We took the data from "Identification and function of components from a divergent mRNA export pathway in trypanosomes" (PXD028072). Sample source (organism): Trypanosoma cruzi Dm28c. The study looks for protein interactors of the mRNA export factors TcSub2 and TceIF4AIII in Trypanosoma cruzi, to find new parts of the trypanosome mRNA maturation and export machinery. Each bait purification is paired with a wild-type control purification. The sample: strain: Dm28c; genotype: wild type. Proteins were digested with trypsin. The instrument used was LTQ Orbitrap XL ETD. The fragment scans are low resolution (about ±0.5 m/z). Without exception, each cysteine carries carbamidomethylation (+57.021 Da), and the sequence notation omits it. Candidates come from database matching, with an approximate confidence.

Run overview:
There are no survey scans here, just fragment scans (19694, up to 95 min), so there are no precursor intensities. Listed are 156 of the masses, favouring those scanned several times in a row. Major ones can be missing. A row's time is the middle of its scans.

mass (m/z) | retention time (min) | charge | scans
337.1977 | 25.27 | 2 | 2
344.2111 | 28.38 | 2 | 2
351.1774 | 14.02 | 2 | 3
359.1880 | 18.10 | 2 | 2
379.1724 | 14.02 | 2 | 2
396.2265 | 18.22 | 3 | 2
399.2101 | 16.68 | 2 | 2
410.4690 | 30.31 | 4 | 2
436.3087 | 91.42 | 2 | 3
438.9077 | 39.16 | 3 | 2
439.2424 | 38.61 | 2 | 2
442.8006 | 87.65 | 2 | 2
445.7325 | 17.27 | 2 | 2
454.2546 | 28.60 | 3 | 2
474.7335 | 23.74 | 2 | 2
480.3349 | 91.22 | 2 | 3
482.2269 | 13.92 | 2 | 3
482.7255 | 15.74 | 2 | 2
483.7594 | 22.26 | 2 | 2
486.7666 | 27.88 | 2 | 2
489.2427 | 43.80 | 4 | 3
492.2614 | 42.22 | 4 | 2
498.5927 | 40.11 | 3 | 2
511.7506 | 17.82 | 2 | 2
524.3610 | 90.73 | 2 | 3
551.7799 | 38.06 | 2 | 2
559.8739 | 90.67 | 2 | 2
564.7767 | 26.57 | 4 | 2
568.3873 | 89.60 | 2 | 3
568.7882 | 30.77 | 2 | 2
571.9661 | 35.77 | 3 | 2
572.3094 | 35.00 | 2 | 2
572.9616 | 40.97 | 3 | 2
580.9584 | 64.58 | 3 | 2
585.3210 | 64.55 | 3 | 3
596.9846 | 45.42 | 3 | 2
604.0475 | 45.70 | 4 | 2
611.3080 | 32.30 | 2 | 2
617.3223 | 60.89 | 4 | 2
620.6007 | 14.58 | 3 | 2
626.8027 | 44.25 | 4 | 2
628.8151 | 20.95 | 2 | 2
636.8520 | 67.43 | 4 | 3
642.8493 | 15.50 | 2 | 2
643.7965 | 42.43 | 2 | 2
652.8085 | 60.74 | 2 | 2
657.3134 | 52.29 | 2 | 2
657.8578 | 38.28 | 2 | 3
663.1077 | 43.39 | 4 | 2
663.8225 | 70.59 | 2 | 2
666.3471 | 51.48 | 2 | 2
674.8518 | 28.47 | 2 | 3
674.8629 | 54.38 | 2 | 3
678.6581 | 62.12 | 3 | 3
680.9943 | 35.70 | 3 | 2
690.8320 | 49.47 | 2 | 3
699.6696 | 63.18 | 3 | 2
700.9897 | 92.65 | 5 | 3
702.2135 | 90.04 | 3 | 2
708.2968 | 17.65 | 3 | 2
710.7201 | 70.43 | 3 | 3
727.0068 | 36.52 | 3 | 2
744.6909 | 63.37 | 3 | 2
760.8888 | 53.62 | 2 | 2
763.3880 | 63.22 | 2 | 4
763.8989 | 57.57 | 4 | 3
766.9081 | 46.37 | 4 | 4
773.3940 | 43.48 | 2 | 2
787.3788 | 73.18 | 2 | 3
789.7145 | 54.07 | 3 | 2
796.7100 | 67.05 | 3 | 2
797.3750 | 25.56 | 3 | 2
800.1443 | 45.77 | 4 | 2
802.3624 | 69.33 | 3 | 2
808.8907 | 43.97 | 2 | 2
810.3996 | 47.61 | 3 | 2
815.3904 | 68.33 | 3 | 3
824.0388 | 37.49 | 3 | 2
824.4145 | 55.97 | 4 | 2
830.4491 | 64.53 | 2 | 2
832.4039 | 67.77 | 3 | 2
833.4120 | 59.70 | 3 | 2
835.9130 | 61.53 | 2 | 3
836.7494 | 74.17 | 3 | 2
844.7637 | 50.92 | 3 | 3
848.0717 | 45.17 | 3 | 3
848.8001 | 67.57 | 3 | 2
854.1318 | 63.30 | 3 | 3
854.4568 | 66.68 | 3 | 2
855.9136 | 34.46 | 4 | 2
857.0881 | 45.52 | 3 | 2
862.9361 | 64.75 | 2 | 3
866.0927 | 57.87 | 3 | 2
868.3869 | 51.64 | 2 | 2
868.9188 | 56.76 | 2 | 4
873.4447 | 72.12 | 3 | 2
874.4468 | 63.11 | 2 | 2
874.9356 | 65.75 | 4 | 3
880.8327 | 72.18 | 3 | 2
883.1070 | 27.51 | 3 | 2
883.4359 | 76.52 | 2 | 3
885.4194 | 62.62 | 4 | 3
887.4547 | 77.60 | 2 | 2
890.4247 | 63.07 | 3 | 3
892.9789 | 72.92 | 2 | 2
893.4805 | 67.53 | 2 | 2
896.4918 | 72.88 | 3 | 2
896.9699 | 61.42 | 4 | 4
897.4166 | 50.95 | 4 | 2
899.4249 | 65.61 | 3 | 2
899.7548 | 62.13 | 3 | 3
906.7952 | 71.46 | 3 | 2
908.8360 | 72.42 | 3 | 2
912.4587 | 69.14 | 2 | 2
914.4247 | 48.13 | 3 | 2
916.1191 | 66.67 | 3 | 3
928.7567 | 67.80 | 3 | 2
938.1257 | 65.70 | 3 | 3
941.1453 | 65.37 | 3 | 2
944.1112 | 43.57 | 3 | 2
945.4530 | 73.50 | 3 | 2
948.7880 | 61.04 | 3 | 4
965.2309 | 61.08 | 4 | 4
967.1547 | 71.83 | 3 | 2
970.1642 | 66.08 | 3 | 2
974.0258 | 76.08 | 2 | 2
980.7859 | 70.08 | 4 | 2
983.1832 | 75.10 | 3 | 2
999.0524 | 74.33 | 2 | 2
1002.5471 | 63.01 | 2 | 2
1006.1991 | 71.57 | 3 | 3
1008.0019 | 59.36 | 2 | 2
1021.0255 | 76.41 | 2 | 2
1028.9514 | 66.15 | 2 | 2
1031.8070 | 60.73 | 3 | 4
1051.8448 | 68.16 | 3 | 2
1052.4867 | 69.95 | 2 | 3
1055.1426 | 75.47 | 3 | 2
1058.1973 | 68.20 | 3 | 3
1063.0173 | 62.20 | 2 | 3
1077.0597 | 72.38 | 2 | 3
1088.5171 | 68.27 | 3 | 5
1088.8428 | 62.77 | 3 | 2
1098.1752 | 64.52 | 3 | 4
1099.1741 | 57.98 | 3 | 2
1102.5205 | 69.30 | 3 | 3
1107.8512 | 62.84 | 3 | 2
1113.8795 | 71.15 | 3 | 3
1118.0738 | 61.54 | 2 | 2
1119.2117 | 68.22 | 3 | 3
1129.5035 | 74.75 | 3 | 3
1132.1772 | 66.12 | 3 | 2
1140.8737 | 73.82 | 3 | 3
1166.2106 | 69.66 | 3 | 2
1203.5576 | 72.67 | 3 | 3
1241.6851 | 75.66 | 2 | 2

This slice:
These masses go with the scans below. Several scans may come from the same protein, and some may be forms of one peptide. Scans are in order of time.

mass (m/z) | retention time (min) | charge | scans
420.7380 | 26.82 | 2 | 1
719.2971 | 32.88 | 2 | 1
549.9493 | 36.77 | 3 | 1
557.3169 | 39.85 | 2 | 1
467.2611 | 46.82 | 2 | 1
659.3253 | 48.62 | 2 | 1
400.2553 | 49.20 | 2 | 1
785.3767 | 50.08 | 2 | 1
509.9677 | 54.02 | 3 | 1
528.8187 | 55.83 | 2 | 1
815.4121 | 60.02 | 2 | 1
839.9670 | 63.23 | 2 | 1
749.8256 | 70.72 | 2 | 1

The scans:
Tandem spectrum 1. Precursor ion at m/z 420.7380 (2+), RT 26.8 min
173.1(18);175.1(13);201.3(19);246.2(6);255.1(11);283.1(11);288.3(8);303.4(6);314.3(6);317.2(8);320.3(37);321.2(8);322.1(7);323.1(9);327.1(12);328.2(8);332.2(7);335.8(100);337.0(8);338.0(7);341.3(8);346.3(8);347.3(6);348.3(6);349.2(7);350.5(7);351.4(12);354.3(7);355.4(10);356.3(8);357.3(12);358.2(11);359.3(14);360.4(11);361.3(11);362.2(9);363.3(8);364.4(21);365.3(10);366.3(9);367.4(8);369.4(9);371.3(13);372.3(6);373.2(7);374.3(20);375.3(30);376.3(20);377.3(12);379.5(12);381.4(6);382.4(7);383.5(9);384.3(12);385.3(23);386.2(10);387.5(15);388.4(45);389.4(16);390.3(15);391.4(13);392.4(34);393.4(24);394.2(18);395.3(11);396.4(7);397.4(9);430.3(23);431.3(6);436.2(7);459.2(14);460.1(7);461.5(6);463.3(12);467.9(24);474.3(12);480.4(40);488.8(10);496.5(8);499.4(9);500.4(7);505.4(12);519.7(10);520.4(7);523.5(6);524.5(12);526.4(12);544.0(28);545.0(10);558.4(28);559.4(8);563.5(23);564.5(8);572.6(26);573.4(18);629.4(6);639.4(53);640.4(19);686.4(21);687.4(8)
Best candidate: LGPNAAAAR
Probability correct: 99%
Protein: Aminopeptidase (TCDM_00251, V5BSI2)
Annotated peaks:
m/z 175.1: y1
m/z 246.2: y2
m/z 317.2: y3
m/z 388.4: y4
m/z 459.2: y5
m/z 335.8: y7 2+
m/z 382.4: b4
m/z 436.2: b5-NH3
m/z 389.4: y4 isotope

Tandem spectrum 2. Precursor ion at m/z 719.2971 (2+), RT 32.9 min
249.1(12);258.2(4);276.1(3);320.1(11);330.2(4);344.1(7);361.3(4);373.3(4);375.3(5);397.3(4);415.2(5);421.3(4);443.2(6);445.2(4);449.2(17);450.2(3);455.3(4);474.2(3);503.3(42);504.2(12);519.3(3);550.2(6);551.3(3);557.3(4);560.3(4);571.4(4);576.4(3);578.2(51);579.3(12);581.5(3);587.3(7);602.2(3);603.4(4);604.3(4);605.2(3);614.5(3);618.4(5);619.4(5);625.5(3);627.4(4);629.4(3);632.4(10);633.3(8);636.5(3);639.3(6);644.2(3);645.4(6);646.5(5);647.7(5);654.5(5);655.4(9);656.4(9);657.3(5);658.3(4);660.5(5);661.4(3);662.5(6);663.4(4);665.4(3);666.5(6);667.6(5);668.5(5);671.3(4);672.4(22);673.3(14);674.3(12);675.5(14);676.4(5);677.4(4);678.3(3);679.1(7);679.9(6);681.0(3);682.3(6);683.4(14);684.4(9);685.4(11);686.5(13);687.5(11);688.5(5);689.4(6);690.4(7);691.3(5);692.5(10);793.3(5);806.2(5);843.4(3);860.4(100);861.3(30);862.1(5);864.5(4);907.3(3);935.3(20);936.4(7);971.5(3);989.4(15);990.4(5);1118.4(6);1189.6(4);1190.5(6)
Best candidate: [Gln->pyro-Glu]-QHAEEPMEPACR
Probability correct: 99%
Protein: NADPH--hemoprotein reductase (C4B63_253g8, A0A2V2UM14)
Annotated peaks:
m/z 503.3: y4
m/z 632.4: y5
m/z 860.4: y7
m/z 989.4: y8
m/z 1118.4: y9
m/z 1189.6: y10
m/z 249.1: b2
m/z 320.1: b3
m/z 449.2: b4
m/z 578.2: b5
m/z 806.2: b7
m/z 935.3: b8
m/z 843.4: y7-NH3
m/z 971.5: y8-H2O
m/z 421.3: a4
m/z 550.2: a5
m/z 450.2: b4 isotope
m/z 504.2: y4 isotope
m/z 579.3: b5 isotope
m/z 861.3: y7 isotope
m/z 936.4: b8 isotope
m/z 990.4: y8 isotope

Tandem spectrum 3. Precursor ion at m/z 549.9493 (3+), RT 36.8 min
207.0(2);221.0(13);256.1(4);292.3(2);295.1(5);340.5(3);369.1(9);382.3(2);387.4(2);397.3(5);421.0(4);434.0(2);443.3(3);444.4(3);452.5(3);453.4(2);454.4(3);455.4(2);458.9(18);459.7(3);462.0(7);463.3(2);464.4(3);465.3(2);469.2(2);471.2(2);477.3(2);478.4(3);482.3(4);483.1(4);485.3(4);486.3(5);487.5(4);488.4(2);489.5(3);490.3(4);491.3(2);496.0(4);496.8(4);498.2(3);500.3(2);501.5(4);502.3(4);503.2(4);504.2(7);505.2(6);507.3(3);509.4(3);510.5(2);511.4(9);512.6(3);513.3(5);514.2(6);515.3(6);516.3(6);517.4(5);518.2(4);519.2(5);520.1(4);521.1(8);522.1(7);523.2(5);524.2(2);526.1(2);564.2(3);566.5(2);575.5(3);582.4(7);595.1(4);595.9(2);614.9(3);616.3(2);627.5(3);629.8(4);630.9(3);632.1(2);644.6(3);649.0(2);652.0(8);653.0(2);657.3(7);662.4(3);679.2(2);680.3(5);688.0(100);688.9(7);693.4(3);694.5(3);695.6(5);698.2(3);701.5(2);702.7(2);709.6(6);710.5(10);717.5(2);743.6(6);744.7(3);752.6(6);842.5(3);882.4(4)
Best candidate: GSEPQQVELPHEVAK
Probability correct: 85%
Protein: Aminopeptidase (TCDM_00251, V5BSI2)
Annotated peaks:
m/z 680.3: y6
m/z 511.4: y9 2+
m/z 688.0: y12 2+
m/z 458.9: y12 3+

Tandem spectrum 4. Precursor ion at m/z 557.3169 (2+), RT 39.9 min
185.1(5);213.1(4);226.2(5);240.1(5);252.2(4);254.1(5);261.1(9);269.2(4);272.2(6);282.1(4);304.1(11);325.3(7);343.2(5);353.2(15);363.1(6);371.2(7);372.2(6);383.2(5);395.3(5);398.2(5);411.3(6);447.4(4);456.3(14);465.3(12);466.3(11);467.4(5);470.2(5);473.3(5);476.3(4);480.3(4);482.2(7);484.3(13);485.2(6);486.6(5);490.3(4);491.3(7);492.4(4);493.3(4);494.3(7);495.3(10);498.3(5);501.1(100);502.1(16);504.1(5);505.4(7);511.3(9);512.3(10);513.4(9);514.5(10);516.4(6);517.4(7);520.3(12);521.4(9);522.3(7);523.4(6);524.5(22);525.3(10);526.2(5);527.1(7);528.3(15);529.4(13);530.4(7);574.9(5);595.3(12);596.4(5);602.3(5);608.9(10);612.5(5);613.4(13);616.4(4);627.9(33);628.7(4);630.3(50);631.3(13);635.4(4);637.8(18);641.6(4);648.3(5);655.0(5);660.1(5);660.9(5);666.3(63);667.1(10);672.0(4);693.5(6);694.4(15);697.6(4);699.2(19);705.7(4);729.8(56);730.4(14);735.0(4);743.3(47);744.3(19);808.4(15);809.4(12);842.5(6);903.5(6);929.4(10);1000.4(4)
Best candidate: LASVLEPTQR
Probability correct: 99%
Protein: NADPH--hemoprotein reductase (C4B63_253g8, A0A2V2UM14)
Annotated peaks:
m/z 501.1: y4
m/z 630.3: y5
m/z 743.3: y6
m/z 842.5: y7
m/z 929.4: y8
m/z 465.3: y8 2+
m/z 1000.4: y9
m/z 185.1: b2
m/z 272.2: b3
m/z 371.2: b4
m/z 484.3: b5
m/z 613.4: b6
m/z 254.1: b3-H2O
m/z 353.2: b4-H2O
m/z 595.3: b6-H2O
m/z 343.2: a4
m/z 456.3: y8-H2O 2+ or a5
m/z 502.1: y4 isotope
m/z 596.4: b6-H2O isotope
m/z 631.3: y5 isotope
m/z 744.3: y6 isotope

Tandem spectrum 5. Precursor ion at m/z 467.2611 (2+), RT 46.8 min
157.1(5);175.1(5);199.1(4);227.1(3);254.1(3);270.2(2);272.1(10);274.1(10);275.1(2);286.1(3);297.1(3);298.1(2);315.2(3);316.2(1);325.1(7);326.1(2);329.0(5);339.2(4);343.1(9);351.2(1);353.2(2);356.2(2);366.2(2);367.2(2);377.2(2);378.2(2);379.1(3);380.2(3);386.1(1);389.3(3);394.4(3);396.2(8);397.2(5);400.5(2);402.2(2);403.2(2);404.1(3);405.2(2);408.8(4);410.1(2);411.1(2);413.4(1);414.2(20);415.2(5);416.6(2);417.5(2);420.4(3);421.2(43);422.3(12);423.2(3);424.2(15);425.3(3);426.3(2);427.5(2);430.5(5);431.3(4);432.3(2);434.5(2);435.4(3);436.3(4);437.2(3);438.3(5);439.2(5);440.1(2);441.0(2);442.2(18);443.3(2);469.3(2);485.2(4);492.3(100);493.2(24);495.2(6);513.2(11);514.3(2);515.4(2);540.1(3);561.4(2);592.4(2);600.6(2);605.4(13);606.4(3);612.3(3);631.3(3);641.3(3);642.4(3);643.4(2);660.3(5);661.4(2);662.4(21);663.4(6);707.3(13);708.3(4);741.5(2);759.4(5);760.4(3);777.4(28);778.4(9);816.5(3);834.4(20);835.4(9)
Best candidate: VGDGLAFVR
Probability correct: 99%
Protein: Putative spermidine synthase (C4B63_183g15, A0A2V2UPI9)
Annotated peaks:
m/z 175.1: y1
m/z 274.1: y2
m/z 421.2: y3
m/z 492.3: y4
m/z 605.4: y5
m/z 662.4: y6
m/z 777.4: y7
m/z 834.4: y8
m/z 272.1: b3
m/z 442.2: b5
m/z 513.2: b6
m/z 660.3: b7
m/z 816.5: y8-H2O
m/z 254.1: b3-H2O
m/z 424.2: b5-H2O
m/z 495.2: b6-H2O
m/z 642.4: b7-H2O
m/z 741.5: b8-H2O
m/z 414.2: a5
m/z 422.3: y3 isotope
m/z 425.3: b5-H2O isotope
m/z 443.3: b5 isotope
m/z 493.2: y4 isotope
m/z 514.3: b6 isotope
m/z 606.4: y5 isotope
m/z 661.4: b7 isotope
m/z 663.4: y6 isotope
m/z 778.4: y7 isotope
m/z 835.4: y8 isotope

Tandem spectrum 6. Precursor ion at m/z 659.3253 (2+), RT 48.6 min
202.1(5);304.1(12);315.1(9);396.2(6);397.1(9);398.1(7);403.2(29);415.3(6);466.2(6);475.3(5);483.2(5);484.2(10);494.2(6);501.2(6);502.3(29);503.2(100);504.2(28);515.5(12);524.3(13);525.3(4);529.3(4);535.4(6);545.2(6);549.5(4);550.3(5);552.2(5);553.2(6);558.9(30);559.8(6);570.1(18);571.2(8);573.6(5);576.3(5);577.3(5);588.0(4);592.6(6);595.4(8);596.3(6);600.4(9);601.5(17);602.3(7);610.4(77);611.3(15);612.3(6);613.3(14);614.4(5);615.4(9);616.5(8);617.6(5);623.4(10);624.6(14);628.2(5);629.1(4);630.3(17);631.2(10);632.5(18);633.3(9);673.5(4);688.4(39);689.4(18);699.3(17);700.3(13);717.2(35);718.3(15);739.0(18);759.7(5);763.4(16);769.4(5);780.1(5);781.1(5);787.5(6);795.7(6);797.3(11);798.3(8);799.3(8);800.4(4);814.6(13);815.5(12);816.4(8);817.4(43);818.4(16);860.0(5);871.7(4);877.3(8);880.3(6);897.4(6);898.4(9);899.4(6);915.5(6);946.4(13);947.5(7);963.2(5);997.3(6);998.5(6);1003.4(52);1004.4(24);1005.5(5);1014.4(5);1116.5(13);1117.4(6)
Best candidate: SNLGEEWVVER
Probability correct: 99%
Protein: Retrotransposon hot spot (RHS) protein (TCDM_11175, V5B117)
Annotated peaks:
m/z 304.1: y2
m/z 403.2: y3
m/z 502.3: y4
m/z 688.4: y5
m/z 817.4: y6
m/z 946.4: y7
m/z 1003.4: y8
m/z 1116.5: y9
m/z 558.9: y9 2+
m/z 202.1: b2
m/z 315.1: b3
m/z 501.2: b5
m/z 630.3: b6
m/z 915.5: b8
m/z 1014.4: b9
m/z 483.2: b5-H2O
m/z 613.3: b6-NH3
m/z 799.3: b7-NH3
m/z 897.4: b8-H2O
m/z 898.4: b8-NH3
m/z 997.3: b9-NH3
m/z 484.2: b5-NH3 or y4-H2O
m/z 614.4: b6-NH3 isotope
m/z 689.4: y5 isotope
m/z 818.4: y6 isotope
m/z 899.4: b8-NH3 isotope
m/z 947.5: y7 isotope
m/z 1004.4: y8 isotope
m/z 1117.4: y9 isotope

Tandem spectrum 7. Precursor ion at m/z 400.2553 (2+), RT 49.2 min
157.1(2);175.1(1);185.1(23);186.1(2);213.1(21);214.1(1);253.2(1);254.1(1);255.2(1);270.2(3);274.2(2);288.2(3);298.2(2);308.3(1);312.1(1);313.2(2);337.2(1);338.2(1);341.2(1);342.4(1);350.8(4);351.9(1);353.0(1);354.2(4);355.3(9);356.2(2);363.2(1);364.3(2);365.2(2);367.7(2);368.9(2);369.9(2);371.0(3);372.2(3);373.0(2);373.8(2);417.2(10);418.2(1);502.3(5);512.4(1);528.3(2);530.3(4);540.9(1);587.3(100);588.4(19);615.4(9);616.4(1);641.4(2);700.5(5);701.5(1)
Best candidate: VLGIELR
Probability correct: 99%
Protein: NADPH--hemoprotein reductase (C4B63_253g8, A0A2V2UM14)
Annotated peaks:
m/z 288.2: y2
m/z 417.2: y3
m/z 530.3: y4
m/z 587.3: y5
m/z 700.5: y6
m/z 350.8: y6 2+
m/z 213.1: b2
m/z 157.1: y1-H2O
m/z 185.1: a2
m/z 355.3: a4
m/z 418.2: y3 isotope
m/z 588.4: y5 isotope
m/z 701.5: y6 isotope

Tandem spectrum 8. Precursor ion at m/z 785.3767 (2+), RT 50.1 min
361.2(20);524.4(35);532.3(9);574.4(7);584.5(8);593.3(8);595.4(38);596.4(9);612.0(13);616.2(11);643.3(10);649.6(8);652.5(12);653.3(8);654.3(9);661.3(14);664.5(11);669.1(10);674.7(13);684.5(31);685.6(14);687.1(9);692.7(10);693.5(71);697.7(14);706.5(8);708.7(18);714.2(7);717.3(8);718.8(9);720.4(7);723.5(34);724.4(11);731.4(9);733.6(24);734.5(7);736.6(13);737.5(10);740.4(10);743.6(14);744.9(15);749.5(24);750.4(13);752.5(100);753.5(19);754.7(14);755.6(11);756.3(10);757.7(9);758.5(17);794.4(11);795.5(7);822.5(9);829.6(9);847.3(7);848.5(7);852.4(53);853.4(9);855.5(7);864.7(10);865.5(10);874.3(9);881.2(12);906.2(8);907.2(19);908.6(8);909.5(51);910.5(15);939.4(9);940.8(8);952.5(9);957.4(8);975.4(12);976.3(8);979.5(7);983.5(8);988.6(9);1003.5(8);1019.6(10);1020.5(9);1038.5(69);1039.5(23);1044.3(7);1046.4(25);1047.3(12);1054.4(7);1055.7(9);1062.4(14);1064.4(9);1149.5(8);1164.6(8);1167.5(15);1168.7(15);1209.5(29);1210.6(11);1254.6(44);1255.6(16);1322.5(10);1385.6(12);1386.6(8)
Best candidate: ALMSEEDAQAYLTK
Probability correct: 99%
Protein: NADPH--hemoprotein reductase (C4B63_253g8, A0A2V2UM14)
Annotated peaks:
m/z 361.2: y3
m/z 524.4: y4
m/z 595.4: y5
m/z 723.5: y6
m/z 794.4: y7
m/z 909.5: y8
m/z 1038.5: y9
m/z 1167.5: y10
m/z 584.5: y10 2+
m/z 1254.6: y11
m/z 1385.6: y12
m/z 693.5: y12 2+
m/z 532.3: b5
m/z 661.3: b6
m/z 847.3: b8
m/z 975.4: b9
m/z 1046.4: b10
m/z 1209.5: b11
m/z 1322.5: b12
m/z 1149.5: y10-H2O
m/z 684.5: y12-H2O 2+
m/z 643.3: b6-H2O
m/z 957.4: b9-H2O
m/z 596.4: y5 isotope
m/z 724.4: y6 isotope
m/z 795.5: y7 isotope
m/z 910.5: y8 isotope
m/z 976.3: b9 isotope
m/z 1039.5: y9 isotope
m/z 1047.3: b10 isotope
m/z 1210.6: b11 isotope
m/z 1255.6: y11 isotope
m/z 1386.6: y12 isotope

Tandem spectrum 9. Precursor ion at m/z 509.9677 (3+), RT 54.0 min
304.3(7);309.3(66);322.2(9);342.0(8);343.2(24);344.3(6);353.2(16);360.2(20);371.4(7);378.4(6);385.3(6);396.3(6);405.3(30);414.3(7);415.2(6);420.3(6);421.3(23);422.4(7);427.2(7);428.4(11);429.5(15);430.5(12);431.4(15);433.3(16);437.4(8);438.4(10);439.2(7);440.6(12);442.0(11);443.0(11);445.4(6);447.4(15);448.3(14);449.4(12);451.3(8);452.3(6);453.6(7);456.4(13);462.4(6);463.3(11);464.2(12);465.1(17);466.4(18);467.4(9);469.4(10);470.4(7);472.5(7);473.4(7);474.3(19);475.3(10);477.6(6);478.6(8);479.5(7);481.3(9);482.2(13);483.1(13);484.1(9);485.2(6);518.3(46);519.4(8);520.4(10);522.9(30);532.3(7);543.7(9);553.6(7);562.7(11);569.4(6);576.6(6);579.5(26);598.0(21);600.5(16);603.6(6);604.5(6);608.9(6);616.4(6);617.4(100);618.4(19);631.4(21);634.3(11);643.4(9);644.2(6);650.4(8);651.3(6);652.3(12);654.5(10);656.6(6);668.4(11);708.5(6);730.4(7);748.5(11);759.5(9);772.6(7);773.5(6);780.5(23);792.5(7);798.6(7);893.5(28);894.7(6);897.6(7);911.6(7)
Best candidate: ELQIGEKIPVFVR
Probability correct: 99%
Protein: NADPH--hemoprotein reductase (C4B63_253g8, A0A2V2UM14)
Annotated peaks:
m/z 421.3: y3
m/z 520.4: y4
m/z 617.4: y5
m/z 309.3: y5 2+
m/z 730.4: y6
m/z 522.9: y9 2+
m/z 579.5: y10 2+
m/z 643.4: y11 2+
m/z 911.6: b8
m/z 456.4: b8 2+
m/z 422.4: y3 isotope
m/z 618.4: y5 isotope

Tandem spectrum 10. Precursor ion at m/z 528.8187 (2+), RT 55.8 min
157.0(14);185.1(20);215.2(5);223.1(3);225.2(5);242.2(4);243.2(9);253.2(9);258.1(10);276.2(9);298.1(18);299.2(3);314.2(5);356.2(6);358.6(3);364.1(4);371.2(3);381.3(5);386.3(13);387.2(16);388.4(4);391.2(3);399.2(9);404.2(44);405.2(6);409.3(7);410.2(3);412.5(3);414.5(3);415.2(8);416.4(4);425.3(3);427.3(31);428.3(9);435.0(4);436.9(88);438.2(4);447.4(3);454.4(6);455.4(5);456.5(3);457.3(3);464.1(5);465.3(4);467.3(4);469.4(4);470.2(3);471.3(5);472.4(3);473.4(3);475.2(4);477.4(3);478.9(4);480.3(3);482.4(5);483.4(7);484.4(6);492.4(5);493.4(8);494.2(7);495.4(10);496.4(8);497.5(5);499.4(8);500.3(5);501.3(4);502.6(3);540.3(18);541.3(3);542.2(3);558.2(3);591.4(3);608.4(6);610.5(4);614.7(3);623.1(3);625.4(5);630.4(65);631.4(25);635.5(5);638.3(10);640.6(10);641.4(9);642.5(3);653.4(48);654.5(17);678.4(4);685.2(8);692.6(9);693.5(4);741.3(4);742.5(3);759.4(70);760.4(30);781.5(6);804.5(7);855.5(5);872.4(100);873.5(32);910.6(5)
Best candidate: ALLEILQEK
Probability correct: 98%
Protein: NADPH--hemoprotein reductase (C4B63_253g8, A0A2V2UM14)
Annotated peaks:
m/z 276.2: y2
m/z 404.2: y3
m/z 630.4: y5
m/z 759.4: y6
m/z 872.4: y7
m/z 436.9: y7 2+
m/z 185.1: b2
m/z 298.1: b3
m/z 427.3: b4
m/z 540.3: b5
m/z 653.4: b6
m/z 781.5: b7
m/z 910.6: b8
m/z 258.1: y2-H2O
m/z 386.3: y3-H2O
m/z 387.2: y3-NH3
m/z 855.5: y7-NH3
m/z 409.3: b4-H2O
m/z 157.0: a2
m/z 399.2: a4
m/z 388.4: y3-NH3 isotope
m/z 405.2: y3 isotope
m/z 410.2: b4-H2O isotope
m/z 428.3: b4 isotope
m/z 541.3: b5 isotope
m/z 631.4: y5 isotope
m/z 654.5: b6 isotope
m/z 760.4: y6 isotope
m/z 873.5: y7 isotope

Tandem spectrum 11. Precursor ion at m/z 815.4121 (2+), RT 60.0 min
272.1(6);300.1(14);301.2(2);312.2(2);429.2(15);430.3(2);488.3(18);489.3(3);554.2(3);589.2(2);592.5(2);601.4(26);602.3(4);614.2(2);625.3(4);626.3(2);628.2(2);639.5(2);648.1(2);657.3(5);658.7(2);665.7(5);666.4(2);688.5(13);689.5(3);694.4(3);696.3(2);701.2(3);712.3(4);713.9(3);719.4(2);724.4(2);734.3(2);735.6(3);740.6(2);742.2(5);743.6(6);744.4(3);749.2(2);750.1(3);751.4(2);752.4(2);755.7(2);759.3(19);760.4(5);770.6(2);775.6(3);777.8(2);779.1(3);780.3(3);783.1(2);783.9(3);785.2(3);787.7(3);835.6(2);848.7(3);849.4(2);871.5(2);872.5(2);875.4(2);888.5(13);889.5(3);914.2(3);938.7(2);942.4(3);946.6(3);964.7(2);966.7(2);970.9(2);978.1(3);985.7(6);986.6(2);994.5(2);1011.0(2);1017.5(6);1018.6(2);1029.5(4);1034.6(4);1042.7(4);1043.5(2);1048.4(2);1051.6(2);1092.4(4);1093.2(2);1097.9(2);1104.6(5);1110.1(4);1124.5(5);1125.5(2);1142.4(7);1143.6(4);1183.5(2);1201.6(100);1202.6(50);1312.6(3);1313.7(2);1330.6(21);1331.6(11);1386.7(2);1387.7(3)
Best candidate: LWEPSEEASLPFPK
Probability correct: 99%
Protein: NADPH--hemoprotein reductase (C4B63_253g8, A0A2V2UM14)
Annotated peaks:
m/z 488.3: y4
m/z 601.4: y5
m/z 688.5: y6
m/z 759.3: y7
m/z 888.5: y8
m/z 1017.5: y9
m/z 1104.6: y10
m/z 1201.6: y11
m/z 1330.6: y12
m/z 300.1: b2
m/z 429.2: b3
m/z 942.4: b8
m/z 1029.5: b9
m/z 1142.4: b10
m/z 1183.5: y11-H2O
m/z 1312.6: y12-H2O
m/z 1124.5: b10-H2O
m/z 272.1: a2
m/z 430.3: b3 isotope
m/z 489.3: y4 isotope
m/z 602.3: y5 isotope
m/z 689.5: y6 isotope
m/z 760.4: y7 isotope
m/z 889.5: y8 isotope
m/z 1018.6: y9 isotope
m/z 1125.5: b10-H2O isotope
m/z 1143.6: b10 isotope
m/z 1202.6: y11 isotope
m/z 1331.6: y12 isotope

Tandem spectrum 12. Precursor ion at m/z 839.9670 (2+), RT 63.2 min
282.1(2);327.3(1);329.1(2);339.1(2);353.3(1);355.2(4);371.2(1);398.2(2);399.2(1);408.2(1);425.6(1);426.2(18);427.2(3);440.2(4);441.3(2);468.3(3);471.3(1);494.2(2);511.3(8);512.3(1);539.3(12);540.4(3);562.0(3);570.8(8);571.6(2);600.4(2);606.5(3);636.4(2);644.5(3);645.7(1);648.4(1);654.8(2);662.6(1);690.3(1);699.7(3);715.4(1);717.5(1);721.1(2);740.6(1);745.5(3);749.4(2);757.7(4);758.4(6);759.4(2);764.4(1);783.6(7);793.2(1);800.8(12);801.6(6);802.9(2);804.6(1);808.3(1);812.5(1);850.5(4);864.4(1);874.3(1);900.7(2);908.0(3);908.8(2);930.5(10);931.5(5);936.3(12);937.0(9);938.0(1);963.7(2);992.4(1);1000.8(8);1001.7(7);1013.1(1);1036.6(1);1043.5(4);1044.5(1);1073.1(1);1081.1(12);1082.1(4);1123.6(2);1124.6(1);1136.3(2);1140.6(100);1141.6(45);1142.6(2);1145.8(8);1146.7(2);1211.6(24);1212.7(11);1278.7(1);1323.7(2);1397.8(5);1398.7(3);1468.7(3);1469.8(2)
Best candidate: LPAWAPLTANNELLR
Probability correct: 99%
Protein: NADPH--hemoprotein reductase (C4B63_253g8, A0A2V2UM14)
Annotated peaks:
m/z 644.5: y5
m/z 758.4: y6
m/z 930.5: y8
m/z 1043.5: y9
m/z 1140.6: y10
m/z 570.8: y10 2+
m/z 1211.6: y11
m/z 606.5: y11 2+
m/z 1397.8: y12
m/z 1468.7: y13
m/z 783.6: y14 2+
m/z 468.3: b4
m/z 539.3: b5
m/z 850.5: b8
m/z 440.2: a4
m/z 511.3: a5
m/z 540.4: b5 isotope
m/z 759.4: y6 isotope
m/z 931.5: y8 isotope
m/z 1044.5: y9 isotope
m/z 1141.6: y10 isotope
m/z 1212.7: y11 isotope
m/z 1398.7: y12 isotope
m/z 1469.8: y13 isotope

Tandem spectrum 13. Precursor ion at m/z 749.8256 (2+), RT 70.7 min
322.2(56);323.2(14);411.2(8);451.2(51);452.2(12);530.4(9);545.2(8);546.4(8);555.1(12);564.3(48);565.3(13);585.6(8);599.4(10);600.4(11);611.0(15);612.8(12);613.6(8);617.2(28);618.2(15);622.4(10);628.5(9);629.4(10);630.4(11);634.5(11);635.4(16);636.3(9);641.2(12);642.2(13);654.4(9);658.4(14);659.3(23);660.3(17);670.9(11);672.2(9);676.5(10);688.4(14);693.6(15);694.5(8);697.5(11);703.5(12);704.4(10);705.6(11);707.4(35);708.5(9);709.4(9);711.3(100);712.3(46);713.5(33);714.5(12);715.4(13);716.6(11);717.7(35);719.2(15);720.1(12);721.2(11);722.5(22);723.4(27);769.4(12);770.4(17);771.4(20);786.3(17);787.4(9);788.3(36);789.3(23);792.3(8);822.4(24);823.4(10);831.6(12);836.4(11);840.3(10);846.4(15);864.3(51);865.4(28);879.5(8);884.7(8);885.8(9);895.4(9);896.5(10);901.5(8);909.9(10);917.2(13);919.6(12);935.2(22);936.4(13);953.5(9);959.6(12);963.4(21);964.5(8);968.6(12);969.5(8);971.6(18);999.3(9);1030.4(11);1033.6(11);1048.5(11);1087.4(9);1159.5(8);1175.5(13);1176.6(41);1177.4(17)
Best candidate: not identified

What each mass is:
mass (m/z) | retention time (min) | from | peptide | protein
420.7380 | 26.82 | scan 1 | LGPNAAAAR | Aminopeptidase (V5BSI2)
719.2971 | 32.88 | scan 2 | [Gln->pyro-Glu]-QHAEEPMEPACR | NADPH--hemoprotein reductase (A0A2V2UM14)
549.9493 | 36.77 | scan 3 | GSEPQQVELPHEVAK | Aminopeptidase (V5BSI2)
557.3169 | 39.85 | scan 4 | LASVLEPTQR | NADPH--hemoprotein reductase (A0A2V2UM14)
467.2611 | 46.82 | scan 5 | VGDGLAFVR | Putative spermidine synthase (A0A2V2UPI9)
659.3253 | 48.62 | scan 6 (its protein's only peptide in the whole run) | SNLGEEWVVER | Retrotransposon hot spot (RHS) protein (V5B117) (rests on one peptide)
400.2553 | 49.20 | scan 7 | VLGIELR | NADPH--hemoprotein reductase (A0A2V2UM14)
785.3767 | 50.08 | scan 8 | ALMSEEDAQAYLTK | NADPH--hemoprotein reductase (A0A2V2UM14)
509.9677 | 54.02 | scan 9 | ELQIGEKIPVFVR | NADPH--hemoprotein reductase (A0A2V2UM14)
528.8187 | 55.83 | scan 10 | ALLEILQEK | NADPH--hemoprotein reductase (A0A2V2UM14)
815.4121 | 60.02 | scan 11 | LWEPSEEASLPFPK | NADPH--hemoprotein reductase (A0A2V2UM14)
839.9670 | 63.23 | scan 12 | LPAWAPLTANNELLR | NADPH--hemoprotein reductase (A0A2V2UM14)
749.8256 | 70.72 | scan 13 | unassigned | -

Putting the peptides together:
- Scans 1 and 3: 2 peptides of Aminopeptidase (TCDM_00251, V5BSI2). These scans cover residues 502-516 and 701-709 of its 867 residues.
- Scans 2, 4, 7, 8, 9, 10, 11 and 12: 8 peptides of NADPH--hemoprotein reductase (C4B63_253g8, A0A2V2UM14). These scans cover residues 199-217, 220-258, 451-463 and 592-614 of its 629 residues.